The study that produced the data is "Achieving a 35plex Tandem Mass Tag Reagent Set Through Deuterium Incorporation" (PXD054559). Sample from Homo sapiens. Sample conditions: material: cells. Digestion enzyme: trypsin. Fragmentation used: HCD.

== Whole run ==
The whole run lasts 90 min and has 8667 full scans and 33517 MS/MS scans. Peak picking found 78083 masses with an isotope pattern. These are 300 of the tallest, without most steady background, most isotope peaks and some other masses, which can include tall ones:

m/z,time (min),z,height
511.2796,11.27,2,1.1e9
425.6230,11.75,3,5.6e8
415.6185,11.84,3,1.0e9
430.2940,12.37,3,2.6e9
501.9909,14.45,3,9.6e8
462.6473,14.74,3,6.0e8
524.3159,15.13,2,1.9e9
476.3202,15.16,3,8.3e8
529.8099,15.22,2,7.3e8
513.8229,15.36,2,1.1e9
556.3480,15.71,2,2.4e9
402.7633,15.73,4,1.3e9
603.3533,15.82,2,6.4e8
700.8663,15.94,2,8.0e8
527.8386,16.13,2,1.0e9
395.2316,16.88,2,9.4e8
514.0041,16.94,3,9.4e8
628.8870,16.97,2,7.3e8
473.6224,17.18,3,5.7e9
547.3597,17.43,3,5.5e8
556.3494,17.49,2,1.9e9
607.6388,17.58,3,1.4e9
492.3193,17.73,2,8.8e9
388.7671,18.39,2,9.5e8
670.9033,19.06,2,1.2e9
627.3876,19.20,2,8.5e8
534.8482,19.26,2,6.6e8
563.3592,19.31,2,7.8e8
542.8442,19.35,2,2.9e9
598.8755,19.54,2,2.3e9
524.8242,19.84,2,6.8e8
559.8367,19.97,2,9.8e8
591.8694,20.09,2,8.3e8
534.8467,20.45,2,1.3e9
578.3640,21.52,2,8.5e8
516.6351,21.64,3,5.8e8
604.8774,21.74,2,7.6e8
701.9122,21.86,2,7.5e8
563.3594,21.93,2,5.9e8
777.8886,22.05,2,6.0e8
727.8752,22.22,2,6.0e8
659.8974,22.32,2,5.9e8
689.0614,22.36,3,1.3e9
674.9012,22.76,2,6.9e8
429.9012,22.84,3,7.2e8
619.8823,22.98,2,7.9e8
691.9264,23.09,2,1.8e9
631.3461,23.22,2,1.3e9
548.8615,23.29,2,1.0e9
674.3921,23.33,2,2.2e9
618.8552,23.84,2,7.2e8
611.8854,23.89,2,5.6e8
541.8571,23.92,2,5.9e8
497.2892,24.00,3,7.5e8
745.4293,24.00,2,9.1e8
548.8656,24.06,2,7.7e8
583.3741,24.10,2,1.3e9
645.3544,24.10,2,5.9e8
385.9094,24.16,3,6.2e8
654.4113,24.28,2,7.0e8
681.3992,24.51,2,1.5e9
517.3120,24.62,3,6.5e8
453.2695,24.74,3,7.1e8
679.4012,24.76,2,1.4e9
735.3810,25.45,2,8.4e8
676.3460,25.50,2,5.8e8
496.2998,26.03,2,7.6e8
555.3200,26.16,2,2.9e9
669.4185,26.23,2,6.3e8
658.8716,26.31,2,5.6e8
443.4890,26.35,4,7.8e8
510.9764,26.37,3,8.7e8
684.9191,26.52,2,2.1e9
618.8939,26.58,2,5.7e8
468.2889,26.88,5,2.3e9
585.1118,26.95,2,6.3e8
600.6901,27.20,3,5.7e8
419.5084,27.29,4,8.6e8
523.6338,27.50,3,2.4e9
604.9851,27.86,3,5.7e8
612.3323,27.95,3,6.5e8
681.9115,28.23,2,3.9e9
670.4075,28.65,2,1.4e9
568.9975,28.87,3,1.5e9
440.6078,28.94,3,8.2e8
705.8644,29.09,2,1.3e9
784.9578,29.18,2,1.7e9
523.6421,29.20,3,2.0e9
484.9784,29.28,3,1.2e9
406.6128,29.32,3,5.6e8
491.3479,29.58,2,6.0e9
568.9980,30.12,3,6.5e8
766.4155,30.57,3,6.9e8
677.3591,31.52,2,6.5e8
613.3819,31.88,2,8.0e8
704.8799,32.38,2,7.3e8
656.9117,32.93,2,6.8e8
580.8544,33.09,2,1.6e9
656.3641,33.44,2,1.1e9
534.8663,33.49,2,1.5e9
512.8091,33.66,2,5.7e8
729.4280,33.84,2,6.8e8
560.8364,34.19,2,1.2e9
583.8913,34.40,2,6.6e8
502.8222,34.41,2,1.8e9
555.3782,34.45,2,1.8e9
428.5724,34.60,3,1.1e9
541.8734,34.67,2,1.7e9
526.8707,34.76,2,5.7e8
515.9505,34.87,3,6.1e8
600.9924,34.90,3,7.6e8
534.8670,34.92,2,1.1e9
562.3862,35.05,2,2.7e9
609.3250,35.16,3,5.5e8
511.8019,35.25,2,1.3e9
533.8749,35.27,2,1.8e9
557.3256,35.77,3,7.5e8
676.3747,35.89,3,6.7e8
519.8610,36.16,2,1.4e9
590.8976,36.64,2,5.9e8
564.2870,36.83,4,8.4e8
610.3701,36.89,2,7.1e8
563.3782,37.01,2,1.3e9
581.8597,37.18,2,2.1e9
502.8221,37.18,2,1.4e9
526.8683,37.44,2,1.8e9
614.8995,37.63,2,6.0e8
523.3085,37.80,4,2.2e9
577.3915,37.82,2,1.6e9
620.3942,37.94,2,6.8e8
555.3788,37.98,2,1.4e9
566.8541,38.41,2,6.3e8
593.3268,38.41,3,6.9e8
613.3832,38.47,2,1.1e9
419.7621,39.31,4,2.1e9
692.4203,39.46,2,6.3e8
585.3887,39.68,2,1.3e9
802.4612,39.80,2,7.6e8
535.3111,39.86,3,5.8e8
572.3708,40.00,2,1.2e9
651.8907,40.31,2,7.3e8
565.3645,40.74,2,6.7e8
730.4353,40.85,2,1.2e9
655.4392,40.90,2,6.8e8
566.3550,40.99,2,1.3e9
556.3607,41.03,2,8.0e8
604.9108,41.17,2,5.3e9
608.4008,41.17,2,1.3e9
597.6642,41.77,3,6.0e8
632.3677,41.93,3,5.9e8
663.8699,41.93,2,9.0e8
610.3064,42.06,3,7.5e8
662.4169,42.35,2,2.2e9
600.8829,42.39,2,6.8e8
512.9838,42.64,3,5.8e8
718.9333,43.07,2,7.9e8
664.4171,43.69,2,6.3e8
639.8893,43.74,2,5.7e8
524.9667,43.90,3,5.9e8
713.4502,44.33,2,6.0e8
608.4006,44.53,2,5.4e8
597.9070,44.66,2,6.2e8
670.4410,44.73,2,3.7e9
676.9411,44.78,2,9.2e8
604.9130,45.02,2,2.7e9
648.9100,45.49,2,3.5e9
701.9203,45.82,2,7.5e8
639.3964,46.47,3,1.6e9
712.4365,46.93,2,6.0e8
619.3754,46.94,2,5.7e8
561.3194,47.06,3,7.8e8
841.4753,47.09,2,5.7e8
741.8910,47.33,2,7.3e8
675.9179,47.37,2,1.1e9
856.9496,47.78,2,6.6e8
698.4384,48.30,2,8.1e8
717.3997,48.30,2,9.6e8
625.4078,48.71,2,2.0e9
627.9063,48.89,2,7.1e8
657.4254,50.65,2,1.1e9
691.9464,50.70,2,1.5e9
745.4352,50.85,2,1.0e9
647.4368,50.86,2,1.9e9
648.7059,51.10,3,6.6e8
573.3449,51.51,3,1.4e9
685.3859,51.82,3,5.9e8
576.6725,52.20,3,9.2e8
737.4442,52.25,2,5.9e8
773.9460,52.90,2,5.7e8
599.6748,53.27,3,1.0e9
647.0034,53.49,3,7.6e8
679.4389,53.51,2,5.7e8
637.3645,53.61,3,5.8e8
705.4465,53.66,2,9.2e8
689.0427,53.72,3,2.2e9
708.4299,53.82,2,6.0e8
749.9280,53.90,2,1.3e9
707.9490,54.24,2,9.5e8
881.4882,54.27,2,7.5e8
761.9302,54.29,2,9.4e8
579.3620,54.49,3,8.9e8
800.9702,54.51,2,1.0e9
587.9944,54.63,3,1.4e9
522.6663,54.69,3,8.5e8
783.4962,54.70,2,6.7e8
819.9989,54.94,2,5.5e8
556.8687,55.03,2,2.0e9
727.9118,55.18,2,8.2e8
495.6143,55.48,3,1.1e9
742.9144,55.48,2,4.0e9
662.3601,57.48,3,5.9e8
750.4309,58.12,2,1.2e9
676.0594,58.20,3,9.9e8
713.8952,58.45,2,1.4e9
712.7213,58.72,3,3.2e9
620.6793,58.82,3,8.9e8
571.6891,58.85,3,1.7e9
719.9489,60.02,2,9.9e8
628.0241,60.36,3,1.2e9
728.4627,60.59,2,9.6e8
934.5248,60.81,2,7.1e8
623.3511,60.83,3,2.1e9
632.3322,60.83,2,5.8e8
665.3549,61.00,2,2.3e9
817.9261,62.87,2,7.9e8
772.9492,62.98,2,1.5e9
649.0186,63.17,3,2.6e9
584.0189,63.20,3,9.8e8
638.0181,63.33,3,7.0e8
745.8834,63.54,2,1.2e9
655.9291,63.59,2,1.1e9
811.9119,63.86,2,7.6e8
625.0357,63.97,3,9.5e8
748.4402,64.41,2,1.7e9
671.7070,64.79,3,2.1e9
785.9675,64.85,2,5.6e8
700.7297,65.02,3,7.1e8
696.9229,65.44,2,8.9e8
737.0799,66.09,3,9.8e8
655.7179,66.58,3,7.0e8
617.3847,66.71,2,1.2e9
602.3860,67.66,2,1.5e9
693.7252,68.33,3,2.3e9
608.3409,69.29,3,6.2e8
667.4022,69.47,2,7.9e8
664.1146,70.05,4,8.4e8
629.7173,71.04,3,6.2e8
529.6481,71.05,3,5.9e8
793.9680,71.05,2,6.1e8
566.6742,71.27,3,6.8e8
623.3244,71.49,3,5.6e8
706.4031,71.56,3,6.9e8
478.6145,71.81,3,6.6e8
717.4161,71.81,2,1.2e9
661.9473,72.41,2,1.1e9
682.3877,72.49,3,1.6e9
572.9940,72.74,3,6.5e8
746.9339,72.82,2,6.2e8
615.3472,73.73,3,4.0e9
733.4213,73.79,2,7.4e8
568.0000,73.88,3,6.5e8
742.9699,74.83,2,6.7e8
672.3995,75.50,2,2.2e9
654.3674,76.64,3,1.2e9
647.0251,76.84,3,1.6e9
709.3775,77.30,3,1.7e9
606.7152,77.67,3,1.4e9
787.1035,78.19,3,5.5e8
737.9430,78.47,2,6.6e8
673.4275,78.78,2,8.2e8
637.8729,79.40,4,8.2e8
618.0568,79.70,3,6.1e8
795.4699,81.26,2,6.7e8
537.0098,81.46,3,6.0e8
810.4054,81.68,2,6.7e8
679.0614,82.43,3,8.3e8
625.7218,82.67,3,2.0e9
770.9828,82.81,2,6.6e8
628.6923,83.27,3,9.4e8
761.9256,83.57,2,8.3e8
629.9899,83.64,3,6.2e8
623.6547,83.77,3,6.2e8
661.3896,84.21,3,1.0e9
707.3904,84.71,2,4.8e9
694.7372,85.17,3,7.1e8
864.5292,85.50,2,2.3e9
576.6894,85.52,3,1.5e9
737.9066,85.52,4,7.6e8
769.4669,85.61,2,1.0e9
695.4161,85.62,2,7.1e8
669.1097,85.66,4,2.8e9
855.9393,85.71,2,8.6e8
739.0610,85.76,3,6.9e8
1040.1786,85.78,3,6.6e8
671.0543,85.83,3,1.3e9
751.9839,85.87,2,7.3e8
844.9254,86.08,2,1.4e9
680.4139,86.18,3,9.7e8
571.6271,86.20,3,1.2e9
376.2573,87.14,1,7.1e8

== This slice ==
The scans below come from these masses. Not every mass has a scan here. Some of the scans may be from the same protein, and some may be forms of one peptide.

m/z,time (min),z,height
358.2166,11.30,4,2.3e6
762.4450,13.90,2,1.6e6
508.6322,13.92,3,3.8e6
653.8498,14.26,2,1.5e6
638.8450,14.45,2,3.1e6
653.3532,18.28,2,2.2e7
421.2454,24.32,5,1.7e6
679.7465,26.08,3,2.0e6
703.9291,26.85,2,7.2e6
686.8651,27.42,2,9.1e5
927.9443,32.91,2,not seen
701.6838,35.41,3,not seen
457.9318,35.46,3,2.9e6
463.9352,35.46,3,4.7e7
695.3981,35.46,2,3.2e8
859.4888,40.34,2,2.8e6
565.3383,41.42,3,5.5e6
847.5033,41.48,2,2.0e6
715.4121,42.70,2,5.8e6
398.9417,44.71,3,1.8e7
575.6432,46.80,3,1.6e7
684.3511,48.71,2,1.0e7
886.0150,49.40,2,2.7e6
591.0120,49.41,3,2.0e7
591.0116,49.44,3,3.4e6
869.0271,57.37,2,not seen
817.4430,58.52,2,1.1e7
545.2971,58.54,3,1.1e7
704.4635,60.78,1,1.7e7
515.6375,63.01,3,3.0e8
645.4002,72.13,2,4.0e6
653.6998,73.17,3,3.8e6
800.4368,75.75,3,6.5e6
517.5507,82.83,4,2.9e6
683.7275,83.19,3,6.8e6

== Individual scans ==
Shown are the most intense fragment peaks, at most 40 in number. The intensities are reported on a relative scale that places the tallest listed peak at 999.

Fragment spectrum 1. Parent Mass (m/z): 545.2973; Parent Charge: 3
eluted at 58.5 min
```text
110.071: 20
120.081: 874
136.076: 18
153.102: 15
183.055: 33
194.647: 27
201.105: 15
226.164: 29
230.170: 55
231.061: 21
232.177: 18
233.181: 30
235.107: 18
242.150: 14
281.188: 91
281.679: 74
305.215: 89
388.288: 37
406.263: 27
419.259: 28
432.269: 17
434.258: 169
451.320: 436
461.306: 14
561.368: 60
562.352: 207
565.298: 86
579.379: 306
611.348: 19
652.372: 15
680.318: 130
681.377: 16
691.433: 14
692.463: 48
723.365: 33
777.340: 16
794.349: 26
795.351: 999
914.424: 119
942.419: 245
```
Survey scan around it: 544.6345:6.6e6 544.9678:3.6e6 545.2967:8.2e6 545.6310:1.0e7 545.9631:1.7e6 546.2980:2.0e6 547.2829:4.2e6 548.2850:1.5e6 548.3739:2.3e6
Assigned peaks: 451.320 is y1 +K[TMTpro], 226.164 is y1 2+, 579.379 is y2 +Q, 692.463 is y3 +L, 434.258 is b1 +[TMTpro]-E, 565.298 is b2 +M, 680.318 is b3 +D, 795.351 is b4 +D, 942.419 is b5 +F, 561.368 is y2-H2O, 562.352 is y2-NH3, 281.679 is y2-NH3 2+, 777.340 is b4-H2O, 406.263 is a1, 914.424 is a5, 231.061 is int(DD), 242.150 is int(LQ), 120.081 is immonium F, 305.215 is intact tag
Ranked matches:
* [TMTpro]-EMDDFLQK[TMTpro] | 0.99
Source protein: Phosphomannomutase 2 (PMM2, O15305)

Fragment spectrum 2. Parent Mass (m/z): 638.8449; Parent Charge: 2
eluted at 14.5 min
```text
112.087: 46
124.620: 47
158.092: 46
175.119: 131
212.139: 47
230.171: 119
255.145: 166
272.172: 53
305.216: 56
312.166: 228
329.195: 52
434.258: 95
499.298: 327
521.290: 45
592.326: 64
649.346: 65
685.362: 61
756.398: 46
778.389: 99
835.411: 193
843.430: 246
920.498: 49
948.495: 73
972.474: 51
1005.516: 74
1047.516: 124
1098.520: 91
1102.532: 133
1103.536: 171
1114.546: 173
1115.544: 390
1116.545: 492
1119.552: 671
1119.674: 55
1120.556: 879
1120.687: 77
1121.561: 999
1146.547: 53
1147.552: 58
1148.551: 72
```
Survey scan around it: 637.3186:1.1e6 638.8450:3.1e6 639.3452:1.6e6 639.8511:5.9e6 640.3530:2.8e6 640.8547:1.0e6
Assigned peaks: 175.119 is y1 +R, 272.172 is y2 +P, 329.195 is y3 +G, 499.298 is y5 +GL, 685.362 is y7 +GE, 756.398 is y8 +A, 843.430 is y9 +S, 434.258 is b1 +[TMTpro]-E, 521.290 is b2 +S, 592.326 is b3 +A, 649.346 is b4 +G, 778.389 is b5 +E, 835.411 is b6 +G, 948.495 is b7 +L, 1005.516 is b8 +G, 158.092 is y1-NH3, 255.145 is y2-NH3, 312.166 is y3-NH3, 920.498 is a7, 112.087 is immonium R-NH3, 305.216 is intact tag
Ranked matches:
* [TMTpro]-ESAGEGLGPR | 0.99
Source protein: Proline/serine-rich coiled-coil protein 1 (PSRC1, Q6PGN9)

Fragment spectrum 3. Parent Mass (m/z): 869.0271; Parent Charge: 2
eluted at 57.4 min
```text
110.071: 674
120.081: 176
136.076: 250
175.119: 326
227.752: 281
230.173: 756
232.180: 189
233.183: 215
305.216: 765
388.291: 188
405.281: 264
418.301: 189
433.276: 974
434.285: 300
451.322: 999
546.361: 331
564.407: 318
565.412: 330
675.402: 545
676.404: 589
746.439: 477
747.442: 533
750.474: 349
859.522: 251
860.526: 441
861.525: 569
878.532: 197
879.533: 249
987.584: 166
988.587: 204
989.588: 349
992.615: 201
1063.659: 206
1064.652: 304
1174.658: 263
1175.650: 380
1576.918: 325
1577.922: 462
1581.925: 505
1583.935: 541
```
Assigned peaks: 451.322 is y1 +K[TMTpro], 564.407 is y2 +L, 750.474 is y4 +GE, 878.532 is y5 +Q, 433.276 is b1 +[TMTpro]-Q, 546.361 is b2 +I, 675.402 is b3 +E, 746.439 is b4 +A, 859.522 is b5 +L, 987.584 is b6 +Q, 405.281 is a1, 305.216 is intact tag, 988.587 is b6 isotope
Ranked matches:
* [TMTpro]-QIEALQGELK[TMTpro] | 0.99
Source protein: Early endosome antigen 1 (EEA1, Q15075)

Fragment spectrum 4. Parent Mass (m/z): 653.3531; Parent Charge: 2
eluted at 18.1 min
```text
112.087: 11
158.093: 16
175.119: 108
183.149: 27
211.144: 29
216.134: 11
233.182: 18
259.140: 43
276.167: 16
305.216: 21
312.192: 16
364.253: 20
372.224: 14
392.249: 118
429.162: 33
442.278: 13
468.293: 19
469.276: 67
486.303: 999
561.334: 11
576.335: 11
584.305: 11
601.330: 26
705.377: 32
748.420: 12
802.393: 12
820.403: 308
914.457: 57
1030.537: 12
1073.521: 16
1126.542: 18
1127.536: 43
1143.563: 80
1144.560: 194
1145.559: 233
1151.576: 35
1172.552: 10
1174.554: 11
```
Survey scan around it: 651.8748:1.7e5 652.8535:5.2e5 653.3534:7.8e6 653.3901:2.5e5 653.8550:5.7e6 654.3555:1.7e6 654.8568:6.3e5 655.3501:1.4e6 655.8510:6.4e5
Assigned peaks: 175.119 is y1 +R, 276.167 is y2 +T, 486.303 is y4 +PL, 601.330 is y5 +D, 914.457 is y8 +PSE, 392.249 is b1 +[TMTpro]-S, 576.335 is b3 +PS, 705.377 is b4 +E, 820.403 is b5 +D, 1030.537 is b7 +PL, 158.093 is y1-NH3, 259.140 is y2-NH3, 372.224 is y3-NH3, 468.293 is y4-H2O, 469.276 is y4-NH3, 584.305 is y5-NH3, 802.393 is b5-H2O, 364.253 is a1, 183.149 is int(PL-CO), 211.144 is int(PL), 312.192 is int(PLT), 429.162 is int(PSED), 112.087 is immonium R-NH3, 305.216 is intact tag
Ranked matches:
* [TMTpro]-SPSEDPLTR | 0.99
Source protein: Melanoma-associated antigen B2 (MAGEB2, O15479)

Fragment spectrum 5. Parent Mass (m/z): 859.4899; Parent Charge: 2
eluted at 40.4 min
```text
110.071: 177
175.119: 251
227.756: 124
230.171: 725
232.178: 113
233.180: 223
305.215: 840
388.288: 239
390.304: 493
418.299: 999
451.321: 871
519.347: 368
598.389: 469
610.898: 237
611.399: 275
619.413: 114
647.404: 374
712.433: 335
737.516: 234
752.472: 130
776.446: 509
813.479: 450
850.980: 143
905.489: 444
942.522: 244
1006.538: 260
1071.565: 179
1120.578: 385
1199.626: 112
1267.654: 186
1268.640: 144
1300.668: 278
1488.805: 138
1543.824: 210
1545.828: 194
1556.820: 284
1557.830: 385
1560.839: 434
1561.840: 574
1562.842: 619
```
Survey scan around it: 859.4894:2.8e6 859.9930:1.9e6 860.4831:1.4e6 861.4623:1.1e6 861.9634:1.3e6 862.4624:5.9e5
Assigned peaks: 451.321 is y1 +K[TMTpro], 598.389 is y2 +F, 712.433 is y3 +N, 813.479 is y4 +T, 942.522 is y5 +E, 1071.565 is y6 +E, 1199.626 is y7 +Q, 1300.668 is y8 +T, 418.299 is b1 +[TMTpro]-L, 519.347 is b2 +T, 647.404 is b3 +Q, 776.446 is b4 +E, 905.489 is b5 +E, 1006.538 is b6 +T, 1120.578 is b7 +N, 1267.654 is b8 +F, 390.304 is a1, 619.413 is a3, 850.980 is precursor-NH3 2+, 305.215 is intact tag
Ranked matches:
* [TMTpro]-LTQEETNFK[TMTpro] | 0.99
Source protein: Structural maintenance of chromosomes protein 4 (SMC4, Q9NTJ3)

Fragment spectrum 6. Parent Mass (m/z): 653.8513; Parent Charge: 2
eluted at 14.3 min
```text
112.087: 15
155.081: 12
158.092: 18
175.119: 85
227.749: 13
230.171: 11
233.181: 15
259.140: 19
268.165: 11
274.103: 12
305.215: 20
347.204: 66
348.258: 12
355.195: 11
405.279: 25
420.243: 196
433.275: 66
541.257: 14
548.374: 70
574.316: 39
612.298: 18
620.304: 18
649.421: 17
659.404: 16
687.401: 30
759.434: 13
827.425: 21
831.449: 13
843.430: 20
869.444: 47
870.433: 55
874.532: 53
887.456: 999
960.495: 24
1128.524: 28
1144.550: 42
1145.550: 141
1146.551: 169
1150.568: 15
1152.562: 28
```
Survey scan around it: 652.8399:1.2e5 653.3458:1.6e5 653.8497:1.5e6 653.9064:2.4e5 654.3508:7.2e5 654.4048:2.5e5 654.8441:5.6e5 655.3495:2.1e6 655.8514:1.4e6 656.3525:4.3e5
Assigned peaks: 175.119 is y1 +R, 347.204 is y3 +AT, 620.304 is y6 +SGE, 887.456 is y9 +PGI, 420.243 is b1 +[TMTpro]-D, 574.316 is b3 +PG, 687.401 is b4 +I, 831.449 is b6 +SG, 960.495 is b7 +E, 158.092 is y1-NH3, 259.140 is y2-NH3, 869.444 is y9-H2O, 870.433 is y9-NH3, 659.404 is a4, 155.081 is int(PG), 268.165 is int(PGI), 274.103 is int(SGE), 355.195 is int(PGIS), 541.257 is int(PGISGE), 112.087 is immonium R-NH3, 305.215 is intact tag
Ranked matches:
* [TMTpro]-DPGISGEATR | 0.99
Source protein: Serine/threonine-protein kinase MRCK gamma (CDC42BPG, Q6DT37)

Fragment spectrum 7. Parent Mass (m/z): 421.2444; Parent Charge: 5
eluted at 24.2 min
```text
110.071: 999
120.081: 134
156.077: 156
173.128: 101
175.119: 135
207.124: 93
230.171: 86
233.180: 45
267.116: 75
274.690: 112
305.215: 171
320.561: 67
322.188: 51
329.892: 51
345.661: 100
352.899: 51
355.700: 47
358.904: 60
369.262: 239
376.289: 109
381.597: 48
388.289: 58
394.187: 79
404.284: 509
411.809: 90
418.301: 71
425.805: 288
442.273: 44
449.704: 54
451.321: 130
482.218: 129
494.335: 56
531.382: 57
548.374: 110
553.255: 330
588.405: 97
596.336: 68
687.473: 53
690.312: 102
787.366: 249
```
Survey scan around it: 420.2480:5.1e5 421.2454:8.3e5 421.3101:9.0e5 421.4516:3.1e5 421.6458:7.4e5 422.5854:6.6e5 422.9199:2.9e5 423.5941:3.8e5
Assigned peaks: 175.119 is y1 +R, 322.188 is y2 +F, 482.218 is y3 +C[Carbamidomethyl], 553.255 is y4 +A, 690.312 is y5 +H, 345.661 is y5 2+, 787.366 is y6 +P, 394.187 is y6 2+, 369.262 is b1 2+ +[TMTpro]-K[TMTpro], 425.805 is b2 2+ +L, 494.335 is b3 2+ +H, 329.892 is b3 3+, 358.904 is b4 3+ +S, 449.704 is y7-NH3 2+, 110.071 is immonium H, 120.081 is immonium F, 305.215 is intact tag
Ranked matches:
* [TMTpro]-K[TMTpro]LHSLQPHAC[Carbamidomethyl]FR | 0.99
Source protein: Cytoplasmic dynein 1 heavy chain 1 (DYNC1H1, Q14204)

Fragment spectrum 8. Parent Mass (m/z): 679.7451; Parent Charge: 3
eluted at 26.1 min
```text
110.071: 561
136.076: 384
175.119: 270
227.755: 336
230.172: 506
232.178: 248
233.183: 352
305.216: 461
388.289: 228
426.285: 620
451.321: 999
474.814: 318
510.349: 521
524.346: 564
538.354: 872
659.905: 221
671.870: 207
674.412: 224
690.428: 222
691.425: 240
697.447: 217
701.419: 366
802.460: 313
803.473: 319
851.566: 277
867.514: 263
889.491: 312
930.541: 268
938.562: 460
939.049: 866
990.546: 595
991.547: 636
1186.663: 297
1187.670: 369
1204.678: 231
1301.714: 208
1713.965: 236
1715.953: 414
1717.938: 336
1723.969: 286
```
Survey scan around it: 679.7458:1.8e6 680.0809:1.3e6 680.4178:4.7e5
Assigned peaks: 451.321 is y1 +K[TMTpro], 538.354 is y2 +S, 701.419 is y3 +Y, 802.460 is y4 +T, 889.491 is y5 +S, 990.546 is y6 +T, 1186.663 is y8 +PV, 851.566 is b2 +[TMTpro]-K[TMTpro]N, 426.285 is b2 2+, 474.814 is b3 2+ +P, 524.346 is b4 2+ +V, 659.905 is b7-H2O 2+, 136.076 is immonium Y, 305.216 is intact tag, 991.547 is y6 isotope, 1187.670 is y8 isotope
Ranked matches:
* [TMTpro]-K[TMTpro]NPVTSTYSK[TMTpro] | 0.99
Source protein: 5'-AMP-activated protein kinase catalytic subunit alpha-1 (PRKAA1, Q13131)

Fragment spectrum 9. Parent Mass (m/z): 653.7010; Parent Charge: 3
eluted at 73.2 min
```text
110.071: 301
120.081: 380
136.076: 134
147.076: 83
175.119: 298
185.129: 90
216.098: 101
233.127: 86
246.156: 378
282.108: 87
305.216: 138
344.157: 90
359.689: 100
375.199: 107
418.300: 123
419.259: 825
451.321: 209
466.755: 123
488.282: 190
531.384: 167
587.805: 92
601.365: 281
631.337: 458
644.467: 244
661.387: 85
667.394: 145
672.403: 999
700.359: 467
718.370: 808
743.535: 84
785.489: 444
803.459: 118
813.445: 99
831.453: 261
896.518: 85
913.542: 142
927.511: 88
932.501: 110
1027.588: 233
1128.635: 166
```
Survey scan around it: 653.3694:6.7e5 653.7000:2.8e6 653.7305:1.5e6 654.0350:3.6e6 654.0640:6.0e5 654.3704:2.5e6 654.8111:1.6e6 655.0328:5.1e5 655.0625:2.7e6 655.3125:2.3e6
Assigned peaks: 175.119 is y1 +R, 246.156 is y2 +A, 375.199 is y3 +E, 488.282 is y4 +L, 601.365 is y5 +L, 672.403 is y6 +A, 785.489 is y7 +I, 913.542 is y8 +Q, 1027.588 is y9 +N, 1128.635 is y10 +T, 419.259 is b1 +[TMTpro]-N, 631.337 is b3 +PD, 718.370 is b4 +S, 831.453 is b5 +I, 932.501 is b6 +T, 896.518 is y8-NH3, 700.359 is b4-H2O, 813.445 is b5-H2O, 803.459 is a5, 185.129 is int(IA), 216.098 is int(TN), 344.157 is int(TNQ), 305.216 is intact tag
Ranked matches:
* [TMTpro]-NPDSITNQIALLEAR | 0.99
Source protein: Structural maintenance of chromosomes protein 4 (SMC4, Q9NTJ3)
Probable second peptide in the scan: [TMTpro]-LLIVSTTPYSEK[TMTpro] (3+), giving 451.321 is y1, 531.384 is b2, 644.467 is b3, 667.394 is y3, 743.535 is b4, 927.511 is y5

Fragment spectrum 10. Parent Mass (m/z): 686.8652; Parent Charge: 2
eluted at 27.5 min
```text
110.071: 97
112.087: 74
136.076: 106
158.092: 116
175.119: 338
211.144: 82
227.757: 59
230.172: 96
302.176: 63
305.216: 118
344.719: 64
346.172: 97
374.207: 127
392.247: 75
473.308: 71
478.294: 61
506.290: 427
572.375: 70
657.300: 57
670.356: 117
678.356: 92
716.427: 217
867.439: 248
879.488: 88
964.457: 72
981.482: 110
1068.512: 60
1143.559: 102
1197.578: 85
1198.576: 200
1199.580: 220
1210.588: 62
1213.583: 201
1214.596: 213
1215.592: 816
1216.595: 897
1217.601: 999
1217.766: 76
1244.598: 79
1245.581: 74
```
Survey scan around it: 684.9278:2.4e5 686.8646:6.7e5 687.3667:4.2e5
Assigned peaks: 175.119 is y1 +R, 657.300 is y5, 867.439 is y7 +PL, 981.482 is y8 +N, 392.247 is b1 +[TMTpro]-S, 506.290 is b2 +N, 716.427 is b4 +PL, 879.488 is b5 +Y, 158.092 is y1-NH3, 346.172 is y3-NH3, 964.457 is y8-NH3, 478.294 is a2, 678.356 is precursor-NH3 2+, 374.207 is int(PLY), 112.087 is immonium R-NH3, 136.076 is immonium Y, 305.216 is intact tag
Ranked matches:
* [TMTpro]-SNPLYMTSR | 0.90
Source protein: Ciliogenesis and planar polarity effector 1 (CPLANE1, Q9H799)

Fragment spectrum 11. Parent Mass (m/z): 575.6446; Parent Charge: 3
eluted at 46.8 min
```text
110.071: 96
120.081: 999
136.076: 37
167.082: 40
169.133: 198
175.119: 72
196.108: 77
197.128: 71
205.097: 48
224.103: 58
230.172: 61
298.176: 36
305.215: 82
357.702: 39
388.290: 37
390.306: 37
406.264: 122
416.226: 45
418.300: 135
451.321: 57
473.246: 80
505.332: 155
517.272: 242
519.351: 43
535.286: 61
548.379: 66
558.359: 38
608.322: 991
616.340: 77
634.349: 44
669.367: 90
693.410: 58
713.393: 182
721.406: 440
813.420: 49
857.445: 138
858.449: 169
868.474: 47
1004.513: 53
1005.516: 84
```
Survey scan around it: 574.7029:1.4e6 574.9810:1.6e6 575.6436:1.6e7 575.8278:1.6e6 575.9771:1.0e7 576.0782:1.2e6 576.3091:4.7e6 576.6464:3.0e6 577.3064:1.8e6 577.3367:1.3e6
Assigned peaks: none made
Ranked matches: no confident match

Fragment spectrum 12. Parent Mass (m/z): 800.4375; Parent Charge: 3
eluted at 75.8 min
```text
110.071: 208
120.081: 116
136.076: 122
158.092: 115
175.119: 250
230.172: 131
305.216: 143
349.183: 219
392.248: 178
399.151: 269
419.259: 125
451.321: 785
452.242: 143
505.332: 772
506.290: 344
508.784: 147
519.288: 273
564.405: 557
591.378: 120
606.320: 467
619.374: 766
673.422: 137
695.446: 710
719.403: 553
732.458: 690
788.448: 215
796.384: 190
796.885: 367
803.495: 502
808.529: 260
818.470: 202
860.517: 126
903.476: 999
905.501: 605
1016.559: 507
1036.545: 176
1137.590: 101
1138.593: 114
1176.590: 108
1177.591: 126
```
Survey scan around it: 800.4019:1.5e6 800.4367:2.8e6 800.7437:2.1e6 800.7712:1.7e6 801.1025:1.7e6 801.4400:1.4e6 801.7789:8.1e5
Assigned peaks: 451.321 is y1 +K[TMTpro], 564.405 is y2 +L, 695.446 is y3 +M, 808.529 is y4 +I, 392.248 is b1 +[TMTpro]-S, 505.332 is b2 +L, 673.422 is b4 +PA, 788.448 is b5 +D, 903.476 is b6 +D, 1016.559 is b7 +L, 1176.590 is b8 +C[Carbamidomethyl], 399.151 is int(PADD), 305.216 is intact tag, 1177.591 is b8 isotope
Ranked matches:
* [TMTpro]-SLPADDLC[Carbamidomethyl]TENAIMLK[TMTpro] | 0.90
Source protein: Cytoplasmic dynein 1 heavy chain 1 (DYNC1H1, Q14204)

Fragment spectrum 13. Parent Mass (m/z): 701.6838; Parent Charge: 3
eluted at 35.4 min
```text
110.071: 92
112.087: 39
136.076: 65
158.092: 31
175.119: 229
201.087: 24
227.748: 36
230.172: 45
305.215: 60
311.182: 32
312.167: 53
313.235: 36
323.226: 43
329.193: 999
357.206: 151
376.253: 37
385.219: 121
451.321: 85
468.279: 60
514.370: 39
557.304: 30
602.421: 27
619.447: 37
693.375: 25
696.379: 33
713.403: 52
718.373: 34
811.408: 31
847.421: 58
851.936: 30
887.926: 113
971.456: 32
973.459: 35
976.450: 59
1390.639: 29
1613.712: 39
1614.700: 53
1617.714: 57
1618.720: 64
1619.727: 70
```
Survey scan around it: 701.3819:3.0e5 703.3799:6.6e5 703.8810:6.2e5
Assigned peaks: 175.119 is y1 +R, 329.193 is y3 +PG, 713.403 is y6 +LRD, 357.206 is y6 2+, 468.279 is b1 +[TMTpro]-Y, 718.373 is b3 +YS, 847.421 is b4 +E, 976.450 is b5 +E, 1390.639 is b9, 887.926 is b12 2+ +LRD, 158.092 is y1-NH3, 311.182 is y3-H2O, 312.167 is y3-NH3, 696.379 is y6-NH3, 811.408 is y7-NH3, 1618.720 is y14-NH3, 201.087 is int(EA), 385.219 is int(DLR), 112.087 is immonium R-NH3, 136.076 is immonium Y, 305.215 is intact tag, 1619.727 is y14-NH3 isotope
Ranked matches:
* [TMTpro]-YYSEEAEVDLRDPGR | 0.98
Source protein: THO complex subunit 5 (THOC5, Q13769)

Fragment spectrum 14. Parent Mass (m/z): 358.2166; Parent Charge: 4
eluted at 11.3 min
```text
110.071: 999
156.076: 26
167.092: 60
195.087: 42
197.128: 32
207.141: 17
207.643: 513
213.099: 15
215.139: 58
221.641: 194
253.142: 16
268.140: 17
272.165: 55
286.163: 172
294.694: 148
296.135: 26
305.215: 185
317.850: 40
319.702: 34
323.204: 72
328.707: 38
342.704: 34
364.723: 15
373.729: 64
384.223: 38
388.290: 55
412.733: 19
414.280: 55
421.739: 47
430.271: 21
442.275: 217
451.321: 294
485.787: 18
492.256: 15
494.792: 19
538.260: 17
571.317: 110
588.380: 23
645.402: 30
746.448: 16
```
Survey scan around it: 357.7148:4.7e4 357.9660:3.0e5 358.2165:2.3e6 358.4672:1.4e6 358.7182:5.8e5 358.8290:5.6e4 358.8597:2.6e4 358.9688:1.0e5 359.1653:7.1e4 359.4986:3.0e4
Assigned peaks: 451.321 is y1 +K[TMTpro], 588.380 is y2 +H, 294.694 is y2 2+, 645.402 is y3 +G, 323.204 is y3 2+, 746.448 is y4 +T, 373.729 is y4 2+, 430.271 is y5 2+ +L, 494.792 is y6 2+ +E, 442.275 is b1 +[TMTpro]-H, 221.641 is b1 2+, 571.317 is b2 +E, 286.163 is b2 2+, 342.704 is b3 2+ +L, 421.739 is b5 2+ +TG, 364.723 is y4-H2O 2+, 485.787 is y6-H2O 2+, 384.223 is b4-H2O 2+, 412.733 is b5-H2O 2+, 414.280 is a1, 167.092 is int(GH-CO), 195.087 is int(GH), 197.128 is int(LT-H2O), 215.139 is int(LT), 296.135 is int(TGH), 110.071 is immonium H, 305.215 is intact tag
Ranked matches:
* [TMTpro]-HELTGHK[TMTpro] | 0.99
Source protein: 5'-AMP-activated protein kinase catalytic subunit alpha-1 (PRKAA1, Q13131)

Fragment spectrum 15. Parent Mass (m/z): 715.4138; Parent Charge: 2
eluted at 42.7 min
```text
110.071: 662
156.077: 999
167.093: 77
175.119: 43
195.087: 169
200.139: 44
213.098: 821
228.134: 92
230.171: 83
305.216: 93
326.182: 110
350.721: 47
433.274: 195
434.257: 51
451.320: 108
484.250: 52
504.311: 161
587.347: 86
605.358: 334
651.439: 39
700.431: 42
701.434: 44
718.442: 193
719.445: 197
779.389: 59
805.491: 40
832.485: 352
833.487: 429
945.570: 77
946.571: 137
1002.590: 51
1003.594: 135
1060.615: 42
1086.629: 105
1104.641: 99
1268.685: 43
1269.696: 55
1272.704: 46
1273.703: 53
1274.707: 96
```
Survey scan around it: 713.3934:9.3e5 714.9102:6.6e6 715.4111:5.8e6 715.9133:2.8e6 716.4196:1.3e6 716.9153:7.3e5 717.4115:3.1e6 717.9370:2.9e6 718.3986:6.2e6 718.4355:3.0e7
Assigned peaks: 451.320 is y1 +K[TMTpro], 651.439 is y3 +SL, 434.257 is b1 +[TMTpro]-E, 779.389 is b4 +VMD, 305.216 is intact tag
Ranked matches:
* [TMTpro]-EVMDSLK[TMTpro] | 0.60
Source protein: Structural maintenance of chromosomes protein 4 (SMC4, Q9NTJ3), if the peptide is right

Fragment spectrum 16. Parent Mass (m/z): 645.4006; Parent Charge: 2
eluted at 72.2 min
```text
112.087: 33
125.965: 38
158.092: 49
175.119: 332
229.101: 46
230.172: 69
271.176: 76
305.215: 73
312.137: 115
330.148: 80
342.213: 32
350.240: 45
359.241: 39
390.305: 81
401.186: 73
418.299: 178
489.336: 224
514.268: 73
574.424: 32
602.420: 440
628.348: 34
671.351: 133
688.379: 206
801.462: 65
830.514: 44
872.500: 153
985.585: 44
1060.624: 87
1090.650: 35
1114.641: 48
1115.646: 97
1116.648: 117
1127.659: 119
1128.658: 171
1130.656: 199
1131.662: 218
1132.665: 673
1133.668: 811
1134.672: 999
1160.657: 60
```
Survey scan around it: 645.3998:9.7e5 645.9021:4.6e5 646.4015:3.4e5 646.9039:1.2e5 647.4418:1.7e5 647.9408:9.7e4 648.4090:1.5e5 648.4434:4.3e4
Assigned peaks: 175.119 is y1 +R, 359.241 is y3 +AL, 688.379 is y6 +PMT, 801.462 is y7 +L, 872.500 is y8 +A, 418.299 is b1 +[TMTpro]-L, 489.336 is b2 +A, 602.420 is b3 +L, 830.514 is b5 +PM, 158.092 is y1-NH3, 271.176 is y2-NH3, 342.213 is y3-NH3, 671.351 is y6-NH3, 390.305 is a1, 574.424 is a3, 312.137 is int(PMT-H2O), 330.148 is int(PMT), 401.186 is int(PMTA), 514.268 is int(PMTAL), 112.087 is immonium R-NH3, 305.215 is intact tag
Ranked matches:
* [TMTpro]-LALPMTALR | 0.99
Source protein: Leucine-rich repeat transmembrane protein FLRT3 (FLRT3, Q9NZU0)

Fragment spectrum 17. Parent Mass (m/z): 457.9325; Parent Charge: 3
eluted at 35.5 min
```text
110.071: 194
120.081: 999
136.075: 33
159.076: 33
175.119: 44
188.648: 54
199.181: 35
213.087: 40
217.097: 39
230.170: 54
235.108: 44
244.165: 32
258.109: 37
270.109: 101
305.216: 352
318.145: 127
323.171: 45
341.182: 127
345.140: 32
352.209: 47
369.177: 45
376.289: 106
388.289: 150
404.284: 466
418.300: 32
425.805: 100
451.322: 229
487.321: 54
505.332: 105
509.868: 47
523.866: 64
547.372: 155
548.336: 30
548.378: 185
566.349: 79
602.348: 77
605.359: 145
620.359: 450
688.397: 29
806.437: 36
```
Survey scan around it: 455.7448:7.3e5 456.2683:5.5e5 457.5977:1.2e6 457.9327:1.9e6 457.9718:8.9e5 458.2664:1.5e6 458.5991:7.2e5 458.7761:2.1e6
Assigned peaks: 451.322 is y1 +K[TMTpro], 548.336 is y2 +D[Dehydrated], 605.359 is y3 +G, 404.284 is b1 +[TMTpro]-V, 505.332 is b2 +T, 620.359 is b3 +D, 487.321 is b2-H2O, 602.348 is b3-H2O, 806.437 is b5-H2O, 376.289 is a1, 120.081 is immonium F, 305.216 is intact tag
Ranked matches:
* [TMTpro]-VTDFGD[Dehydrated]K[TMTpro] | 0.45
Source protein: Cytoplasmic dynein 1 heavy chain 1 (DYNC1H1, Q14204), if the peptide is right

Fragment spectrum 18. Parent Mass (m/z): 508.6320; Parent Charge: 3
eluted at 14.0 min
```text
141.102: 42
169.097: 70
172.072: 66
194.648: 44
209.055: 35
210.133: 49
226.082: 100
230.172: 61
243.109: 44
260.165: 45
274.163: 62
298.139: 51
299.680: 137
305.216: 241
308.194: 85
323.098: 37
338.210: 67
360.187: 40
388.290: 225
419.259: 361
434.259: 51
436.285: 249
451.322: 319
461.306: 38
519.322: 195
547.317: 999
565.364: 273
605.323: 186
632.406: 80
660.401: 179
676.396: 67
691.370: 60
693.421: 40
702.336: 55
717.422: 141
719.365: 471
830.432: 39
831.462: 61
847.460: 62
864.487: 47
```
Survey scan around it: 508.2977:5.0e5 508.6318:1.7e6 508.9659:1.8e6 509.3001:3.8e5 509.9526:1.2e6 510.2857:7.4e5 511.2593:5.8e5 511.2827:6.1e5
Assigned peaks: 451.322 is y1 +K[TMTpro], 565.364 is y2 +N, 693.421 is y3 +Q, 864.487 is y5 +GN, 419.259 is b1 +[TMTpro]-N, 547.317 is b2 +Q, 660.401 is b3 +I, 717.422 is b4 +G, 831.462 is b5 +N, 676.396 is y3-NH3, 847.460 is y5-NH3, 519.322 is a2, 632.406 is a3, 172.072 is int(GN), 243.109 is int(NQ), 305.216 is intact tag
Ranked matches:
* [TMTpro]-NQIGNQNK[TMTpro] | 0.99
Source protein: Early endosome antigen 1 (EEA1, Q15075)

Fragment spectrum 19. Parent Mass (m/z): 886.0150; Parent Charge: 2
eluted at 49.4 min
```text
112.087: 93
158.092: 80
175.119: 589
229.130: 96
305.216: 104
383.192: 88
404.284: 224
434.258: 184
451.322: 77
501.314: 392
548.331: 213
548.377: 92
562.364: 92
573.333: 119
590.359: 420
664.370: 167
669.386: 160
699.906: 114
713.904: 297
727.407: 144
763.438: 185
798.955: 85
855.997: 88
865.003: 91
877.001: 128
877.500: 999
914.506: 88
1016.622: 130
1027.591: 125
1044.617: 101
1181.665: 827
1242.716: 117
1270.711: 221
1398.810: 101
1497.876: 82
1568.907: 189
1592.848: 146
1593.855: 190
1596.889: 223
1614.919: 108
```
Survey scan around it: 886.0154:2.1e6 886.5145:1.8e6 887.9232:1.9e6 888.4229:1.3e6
Assigned peaks: 175.119 is y1 +R, 501.314 is y5, 727.407 is y7 +PE, 1181.665 is y11, 669.386 is y12 2+ +R, 434.258 is b1 +[TMTpro]-E, 590.359 is b2 +R, 1044.617 is b6, 1270.711 is b8 +PE, 664.370 is b9 2+ +G, 713.904 is b10 2+ +V, 763.438 is b11 2+ +V, 798.955 is b12 2+ +A, 158.092 is y1-NH3, 229.130 is y2-NH3, 573.333 is b2-NH3, 914.506 is b5-NH3, 1027.591 is b6-NH3, 562.364 is a2, 1016.622 is a6, 1242.716 is a8, 877.001 is precursor-H2O 2+, 877.500 is precursor-NH3 2+, 383.192 is int(PEGV), 112.087 is immonium R-NH3, 305.216 is intact tag
Ranked matches:
* [TMTpro]-ERPPFIPEGVVAR | 0.99
Source protein: GTP-binding protein 4 (GTPBP4, Q9BZE4)

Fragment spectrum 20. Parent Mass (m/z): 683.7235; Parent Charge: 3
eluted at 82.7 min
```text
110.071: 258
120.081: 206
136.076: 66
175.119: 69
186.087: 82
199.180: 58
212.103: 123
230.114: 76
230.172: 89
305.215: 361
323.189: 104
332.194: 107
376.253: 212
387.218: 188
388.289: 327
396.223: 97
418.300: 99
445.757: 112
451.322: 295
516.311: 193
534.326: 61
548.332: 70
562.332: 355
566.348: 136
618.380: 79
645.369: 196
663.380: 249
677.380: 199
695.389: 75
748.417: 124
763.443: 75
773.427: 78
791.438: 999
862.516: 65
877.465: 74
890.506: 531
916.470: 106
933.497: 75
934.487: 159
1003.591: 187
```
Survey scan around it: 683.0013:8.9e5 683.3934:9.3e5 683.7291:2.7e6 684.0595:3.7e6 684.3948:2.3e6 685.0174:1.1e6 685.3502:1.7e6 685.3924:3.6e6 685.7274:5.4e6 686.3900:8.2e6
Assigned peaks: 451.322 is y1 +K[TMTpro], 566.348 is y2 +D, 677.380 is y3 +E[Dehydrated], 748.417 is y4 +A, 933.497 is y6 +GQ, 376.253 is b1 +[TMTpro]-A, 562.332 is b2 +W, 663.380 is b3 +T, 791.438 is b4 +Q, 890.506 is b5 +V, 1003.591 is b6 +L, 548.332 is y2-H2O, 916.470 is y6-NH3, 645.369 is b3-H2O, 773.427 is b4-H2O, 763.443 is a4, 862.516 is a5, 186.087 is int(GQ), 212.103 is int(TQ-H2O), 230.114 is int(TQ), 305.215 is intact tag
Ranked matches:
* [TMTpro]-AWTQVLLGQAE[Dehydrated]DK[TMTpro] | 0.75
* [TMTpro]-AWTQVLLGQAED[Dehydrated]K[TMTpro] | 0.05
Source protein: Cytoplasmic dynein 1 heavy chain 1 (DYNC1H1, Q14204), if the peptide is right

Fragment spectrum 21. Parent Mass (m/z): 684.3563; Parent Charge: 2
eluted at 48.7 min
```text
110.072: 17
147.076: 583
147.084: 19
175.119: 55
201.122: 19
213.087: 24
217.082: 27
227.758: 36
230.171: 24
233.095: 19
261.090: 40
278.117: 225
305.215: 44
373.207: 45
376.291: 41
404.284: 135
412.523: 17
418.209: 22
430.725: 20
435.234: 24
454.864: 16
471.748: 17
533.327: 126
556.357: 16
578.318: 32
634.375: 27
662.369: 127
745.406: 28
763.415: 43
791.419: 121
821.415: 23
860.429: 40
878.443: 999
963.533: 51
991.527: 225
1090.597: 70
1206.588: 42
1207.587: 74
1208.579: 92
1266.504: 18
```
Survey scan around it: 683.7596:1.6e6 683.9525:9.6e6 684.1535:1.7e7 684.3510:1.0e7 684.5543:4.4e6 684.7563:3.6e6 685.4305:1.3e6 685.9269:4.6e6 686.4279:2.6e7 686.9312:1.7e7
Assigned peaks: 147.076 is y1 +Q, 278.117 is y2 +M, 404.284 is b1 +[TMTpro]-V, 533.327 is b2 +E, 662.369 is b3 +E, 763.415 is b4 +T, 878.443 is b5 +D, 991.527 is b6 +I, 1090.597 is b7 +V, 261.090 is y2-NH3, 745.406 is b4-H2O, 860.429 is b5-H2O, 376.291 is a1, 634.375 is a3, 963.533 is a6, 217.082 is int(TD), 305.215 is intact tag
Ranked matches:
* [TMTpro]-VEETDIVMQ | 0.99
Source protein: Cytoplasmic dynein 1 heavy chain 1 (DYNC1H1, Q14204)

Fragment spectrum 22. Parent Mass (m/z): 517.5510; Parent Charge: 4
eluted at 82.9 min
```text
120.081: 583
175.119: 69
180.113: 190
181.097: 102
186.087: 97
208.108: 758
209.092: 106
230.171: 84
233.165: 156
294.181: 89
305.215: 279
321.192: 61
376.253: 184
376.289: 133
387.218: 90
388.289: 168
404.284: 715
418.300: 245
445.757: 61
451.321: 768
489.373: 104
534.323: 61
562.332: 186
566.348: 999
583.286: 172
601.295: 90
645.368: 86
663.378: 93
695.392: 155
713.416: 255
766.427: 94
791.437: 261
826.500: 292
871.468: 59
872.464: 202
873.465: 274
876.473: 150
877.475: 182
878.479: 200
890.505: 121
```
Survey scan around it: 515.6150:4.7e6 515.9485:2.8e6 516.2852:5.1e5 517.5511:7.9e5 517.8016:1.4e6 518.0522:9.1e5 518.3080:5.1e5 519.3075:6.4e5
Assigned peaks: 451.321 is y1 +K[TMTpro], 566.348 is y2 +D, 695.392 is y3 +E, 766.427 is y4 +A, 376.253 is b1 +[TMTpro]-A, 562.332 is b2 +W, 663.378 is b3 +T, 791.437 is b4 +Q, 890.505 is b5 +V, 876.473 is y5-H2O, 645.368 is b3-H2O, 305.215 is intact tag
Ranked matches:
* [TMTpro]-AWTQVLLGQAEDK[TMTpro] | 0.99
Source protein: Cytoplasmic dynein 1 heavy chain 1 (DYNC1H1, Q14204)

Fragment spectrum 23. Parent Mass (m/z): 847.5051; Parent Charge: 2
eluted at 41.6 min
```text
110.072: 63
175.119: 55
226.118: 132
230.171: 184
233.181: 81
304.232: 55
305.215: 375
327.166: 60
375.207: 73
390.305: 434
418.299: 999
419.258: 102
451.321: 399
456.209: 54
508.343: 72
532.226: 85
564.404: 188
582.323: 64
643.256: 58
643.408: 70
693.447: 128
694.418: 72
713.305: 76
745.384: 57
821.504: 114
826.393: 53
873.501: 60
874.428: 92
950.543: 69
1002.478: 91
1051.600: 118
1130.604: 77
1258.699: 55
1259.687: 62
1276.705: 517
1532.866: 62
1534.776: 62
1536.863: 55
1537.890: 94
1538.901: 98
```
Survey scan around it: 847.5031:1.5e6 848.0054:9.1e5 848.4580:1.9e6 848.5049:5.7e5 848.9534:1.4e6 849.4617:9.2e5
Assigned peaks: 451.321 is y1 +K[TMTpro], 564.404 is y2 +L, 693.447 is y3 +E, 821.504 is y4 +Q, 950.543 is y5 +E, 1051.600 is y6 +T, 1276.705 is y8 +PQ, 418.299 is b1 +[TMTpro]-L, 643.408 is b3 +PQ, 873.501 is b5 +TE, 1130.604 is b7 +QE, 1258.699 is y8-H2O, 1259.687 is y8-NH3, 390.305 is a1, 226.118 is int(PQ), 327.166 is int(PQT), 456.209 is int(PQTE), 305.215 is intact tag
Ranked matches:
* [TMTpro]-LPQTEQELK[TMTpro] | 0.99
Source protein: Structural maintenance of chromosomes protein 4 (SMC4, Q9NTJ3)

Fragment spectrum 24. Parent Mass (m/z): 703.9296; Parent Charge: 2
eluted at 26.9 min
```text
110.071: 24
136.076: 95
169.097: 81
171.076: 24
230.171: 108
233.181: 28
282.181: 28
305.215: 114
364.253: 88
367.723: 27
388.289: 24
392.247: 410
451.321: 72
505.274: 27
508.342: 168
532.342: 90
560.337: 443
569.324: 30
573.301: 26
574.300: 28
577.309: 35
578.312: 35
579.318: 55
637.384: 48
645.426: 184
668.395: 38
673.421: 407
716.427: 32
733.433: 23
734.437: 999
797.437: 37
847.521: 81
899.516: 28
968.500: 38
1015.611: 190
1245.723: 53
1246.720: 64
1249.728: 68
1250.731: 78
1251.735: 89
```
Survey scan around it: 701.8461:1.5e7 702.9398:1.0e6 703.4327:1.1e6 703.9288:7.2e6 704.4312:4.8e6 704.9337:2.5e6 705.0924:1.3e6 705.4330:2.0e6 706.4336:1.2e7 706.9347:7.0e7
Assigned peaks: 451.321 is y1 +K[TMTpro], 508.342 is y2 +G, 637.384 is y3 +E, 734.437 is y4 +P, 367.723 is y4 2+, 847.521 is y5 +I, 1015.611 is y7 +PA, 392.247 is b1 +[TMTpro]-S, 560.337 is b3 +PA, 673.421 is b4 +I, 899.516 is b6 +PE, 716.427 is y4-H2O, 364.253 is a1, 532.342 is a3, 645.426 is a4, 169.097 is int(PA), 282.181 is int(PAI), 305.215 is intact tag
Ranked matches:
* [TMTpro]-SPAIPEGK[TMTpro] | 0.99
Source protein: Brefeldin A-inhibited guanine nucleotide-exchange protein 3 (ARFGEF3, Q5TH69)

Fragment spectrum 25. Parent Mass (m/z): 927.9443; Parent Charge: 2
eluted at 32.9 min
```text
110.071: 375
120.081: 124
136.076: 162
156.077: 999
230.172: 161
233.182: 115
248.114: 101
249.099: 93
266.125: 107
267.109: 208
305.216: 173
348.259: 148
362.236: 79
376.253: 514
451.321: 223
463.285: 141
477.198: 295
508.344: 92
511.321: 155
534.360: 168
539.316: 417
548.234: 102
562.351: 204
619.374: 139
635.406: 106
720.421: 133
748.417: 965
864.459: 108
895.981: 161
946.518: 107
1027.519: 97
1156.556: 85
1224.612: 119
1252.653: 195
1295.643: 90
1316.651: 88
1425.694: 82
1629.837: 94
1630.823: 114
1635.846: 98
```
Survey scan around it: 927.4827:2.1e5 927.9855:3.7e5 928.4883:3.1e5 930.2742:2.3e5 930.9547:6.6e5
Assigned peaks: 156.077 is y1 +H, 362.236 is b1 +[TMTpro]-G, 463.285 is b2 +T, 562.351 is b3 +V, 619.374 is b4 +G, 748.417 is b5 +E, 946.518 is b7 +PT, 1224.612 is b9 +YD, 1295.643 is b10 +A, 266.125 is y2-H2O, 267.109 is y2-NH3, 534.360 is a3, 720.421 is a5, 477.198 is int(PTYD), 548.234 is int(PTYDA), 110.071 is immonium H, 120.081 is immonium F, 136.076 is immonium Y, 305.216 is intact tag
Ranked matches:
* [TMTpro]-GTVGEPTYDAEFQH | 0.99
Source protein: Cytoplasmic dynein 1 heavy chain 1 (DYNC1H1, Q14204)

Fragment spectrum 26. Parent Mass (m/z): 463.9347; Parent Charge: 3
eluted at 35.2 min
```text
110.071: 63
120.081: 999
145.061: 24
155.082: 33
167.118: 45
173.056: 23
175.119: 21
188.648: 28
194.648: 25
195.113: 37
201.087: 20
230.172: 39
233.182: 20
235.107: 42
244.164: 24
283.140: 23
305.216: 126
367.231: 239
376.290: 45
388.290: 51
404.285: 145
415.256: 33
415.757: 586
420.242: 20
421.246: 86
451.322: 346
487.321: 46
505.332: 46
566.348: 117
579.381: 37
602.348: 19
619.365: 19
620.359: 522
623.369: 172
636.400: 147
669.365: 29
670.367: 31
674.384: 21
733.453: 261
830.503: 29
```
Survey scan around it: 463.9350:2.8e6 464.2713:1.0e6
Assigned peaks: 451.322 is y1 +K[TMTpro], 566.348 is y2 +D, 623.369 is y3 +G, 404.285 is b1 +[TMTpro]-V, 505.332 is b2 +T, 620.359 is b3 +D, 487.321 is b2-H2O, 602.348 is b3-H2O, 376.290 is a1, 145.061 is int(GD-CO), 173.056 is int(GD), 120.081 is immonium F, 305.216 is intact tag
Ranked matches:
* [TMTpro]-VTDFGDK[TMTpro] | 0.99
Source protein: Cytoplasmic dynein 1 heavy chain 1 (DYNC1H1, Q14204)

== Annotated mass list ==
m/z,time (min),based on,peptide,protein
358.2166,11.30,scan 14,[TMTpro]-HELTGHK[TMTpro],PRKAA1
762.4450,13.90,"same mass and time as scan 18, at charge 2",[TMTpro]-NQIGNQNK[TMTpro],EEA1
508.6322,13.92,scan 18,[TMTpro]-NQIGNQNK[TMTpro],EEA1
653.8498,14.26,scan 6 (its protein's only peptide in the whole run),[TMTpro]-DPGISGEATR,CDC42BPG (rests on one peptide)
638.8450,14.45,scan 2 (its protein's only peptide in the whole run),[TMTpro]-ESAGEGLGPR,PSRC1 (rests on one peptide)
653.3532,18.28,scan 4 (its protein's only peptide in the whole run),[TMTpro]-SPSEDPLTR,MAGEB2 (rests on one peptide)
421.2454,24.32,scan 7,[TMTpro]-K[TMTpro]LHSLQPHAC[Carbamidomethyl]FR,DYNC1H1
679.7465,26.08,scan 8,[TMTpro]-K[TMTpro]NPVTSTYSK[TMTpro],PRKAA1
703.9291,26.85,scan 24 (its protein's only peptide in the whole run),[TMTpro]-SPAIPEGK[TMTpro],ARFGEF3 (rests on one peptide)
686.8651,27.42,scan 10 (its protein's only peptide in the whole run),[TMTpro]-SNPLYMTSR,CPLANE1 (rests on one peptide)
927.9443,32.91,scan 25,[TMTpro]-GTVGEPTYDAEFQH,DYNC1H1
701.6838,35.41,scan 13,[TMTpro]-YYSEEAEVDLRDPGR,THOC5
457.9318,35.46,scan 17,[TMTpro]-VTDFGD[Dehydrated]K[TMTpro] (only a guess),"DYNC1H1, if the peptide is right"
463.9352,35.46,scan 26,[TMTpro]-VTDFGDK[TMTpro],DYNC1H1
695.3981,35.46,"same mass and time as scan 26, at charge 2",[TMTpro]-VTDFGDK[TMTpro],DYNC1H1
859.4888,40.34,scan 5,[TMTpro]-LTQEETNFK[TMTpro],SMC4
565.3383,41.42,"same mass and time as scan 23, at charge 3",[TMTpro]-LPQTEQELK[TMTpro],SMC4
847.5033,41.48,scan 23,[TMTpro]-LPQTEQELK[TMTpro],SMC4
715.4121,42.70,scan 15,[TMTpro]-EVMDSLK[TMTpro] (uncertain),"SMC4, if the peptide is right"
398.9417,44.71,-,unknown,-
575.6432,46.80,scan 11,unknown,-
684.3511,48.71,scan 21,[TMTpro]-VEETDIVMQ,DYNC1H1
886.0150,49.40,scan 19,[TMTpro]-ERPPFIPEGVVAR,GTPBP4
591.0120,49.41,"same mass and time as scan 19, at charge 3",[TMTpro]-ERPPFIPEGVVAR,GTPBP4
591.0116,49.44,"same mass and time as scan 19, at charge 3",[TMTpro]-ERPPFIPEGVVAR,GTPBP4
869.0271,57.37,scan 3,[TMTpro]-QIEALQGELK[TMTpro],EEA1
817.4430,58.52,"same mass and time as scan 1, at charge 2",[TMTpro]-EMDDFLQK[TMTpro],PMM2
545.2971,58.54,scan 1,[TMTpro]-EMDDFLQK[TMTpro],PMM2
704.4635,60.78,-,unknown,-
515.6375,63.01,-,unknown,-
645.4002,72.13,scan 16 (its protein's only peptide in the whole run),[TMTpro]-LALPMTALR,FLRT3 (rests on one peptide)
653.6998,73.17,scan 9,[TMTpro]-NPDSITNQIALLEAR,SMC4
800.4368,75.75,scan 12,[TMTpro]-SLPADDLC[Carbamidomethyl]TENAIMLK[TMTpro],DYNC1H1
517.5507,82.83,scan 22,[TMTpro]-AWTQVLLGQAEDK[TMTpro],DYNC1H1
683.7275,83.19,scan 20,[TMTpro]-AWTQVLLGQAE[Dehydrated]DK[TMTpro] (uncertain),"DYNC1H1, if the peptide is right"

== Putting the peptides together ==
- Scans 3 and 18: 2 peptides of Early endosome antigen 1 (EEA1, Q15075). These scans cover residues 974-983 and 1068-1075 of its 1411 residues.
- Scans 5, 9 and 23: 3 peptides of Structural maintenance of chromosomes protein 4 (SMC4, Q9NTJ3). These scans cover residues 548-556, 565-573 and 1068-1082 of its 1288 residues. Scan 15 may belong here too.
- Scans 7, 12, 21, 22, 25 and 26: 6 peptides of Cytoplasmic dynein 1 heavy chain 1 (DYNC1H1, Q14204). These scans cover residues 229-235, 921-933, 3566-3581, 3784-3792, 3894-3907 and 4112-4123 of its 4646 residues. Scans 17 and 20 may belong here too.
- Scans 8 and 14: 2 peptides of 5'-AMP-activated protein kinase catalytic subunit alpha-1 (PRKAA1, Q13131). These scans cover residues 46-52 and 448-457 of its 559 residues.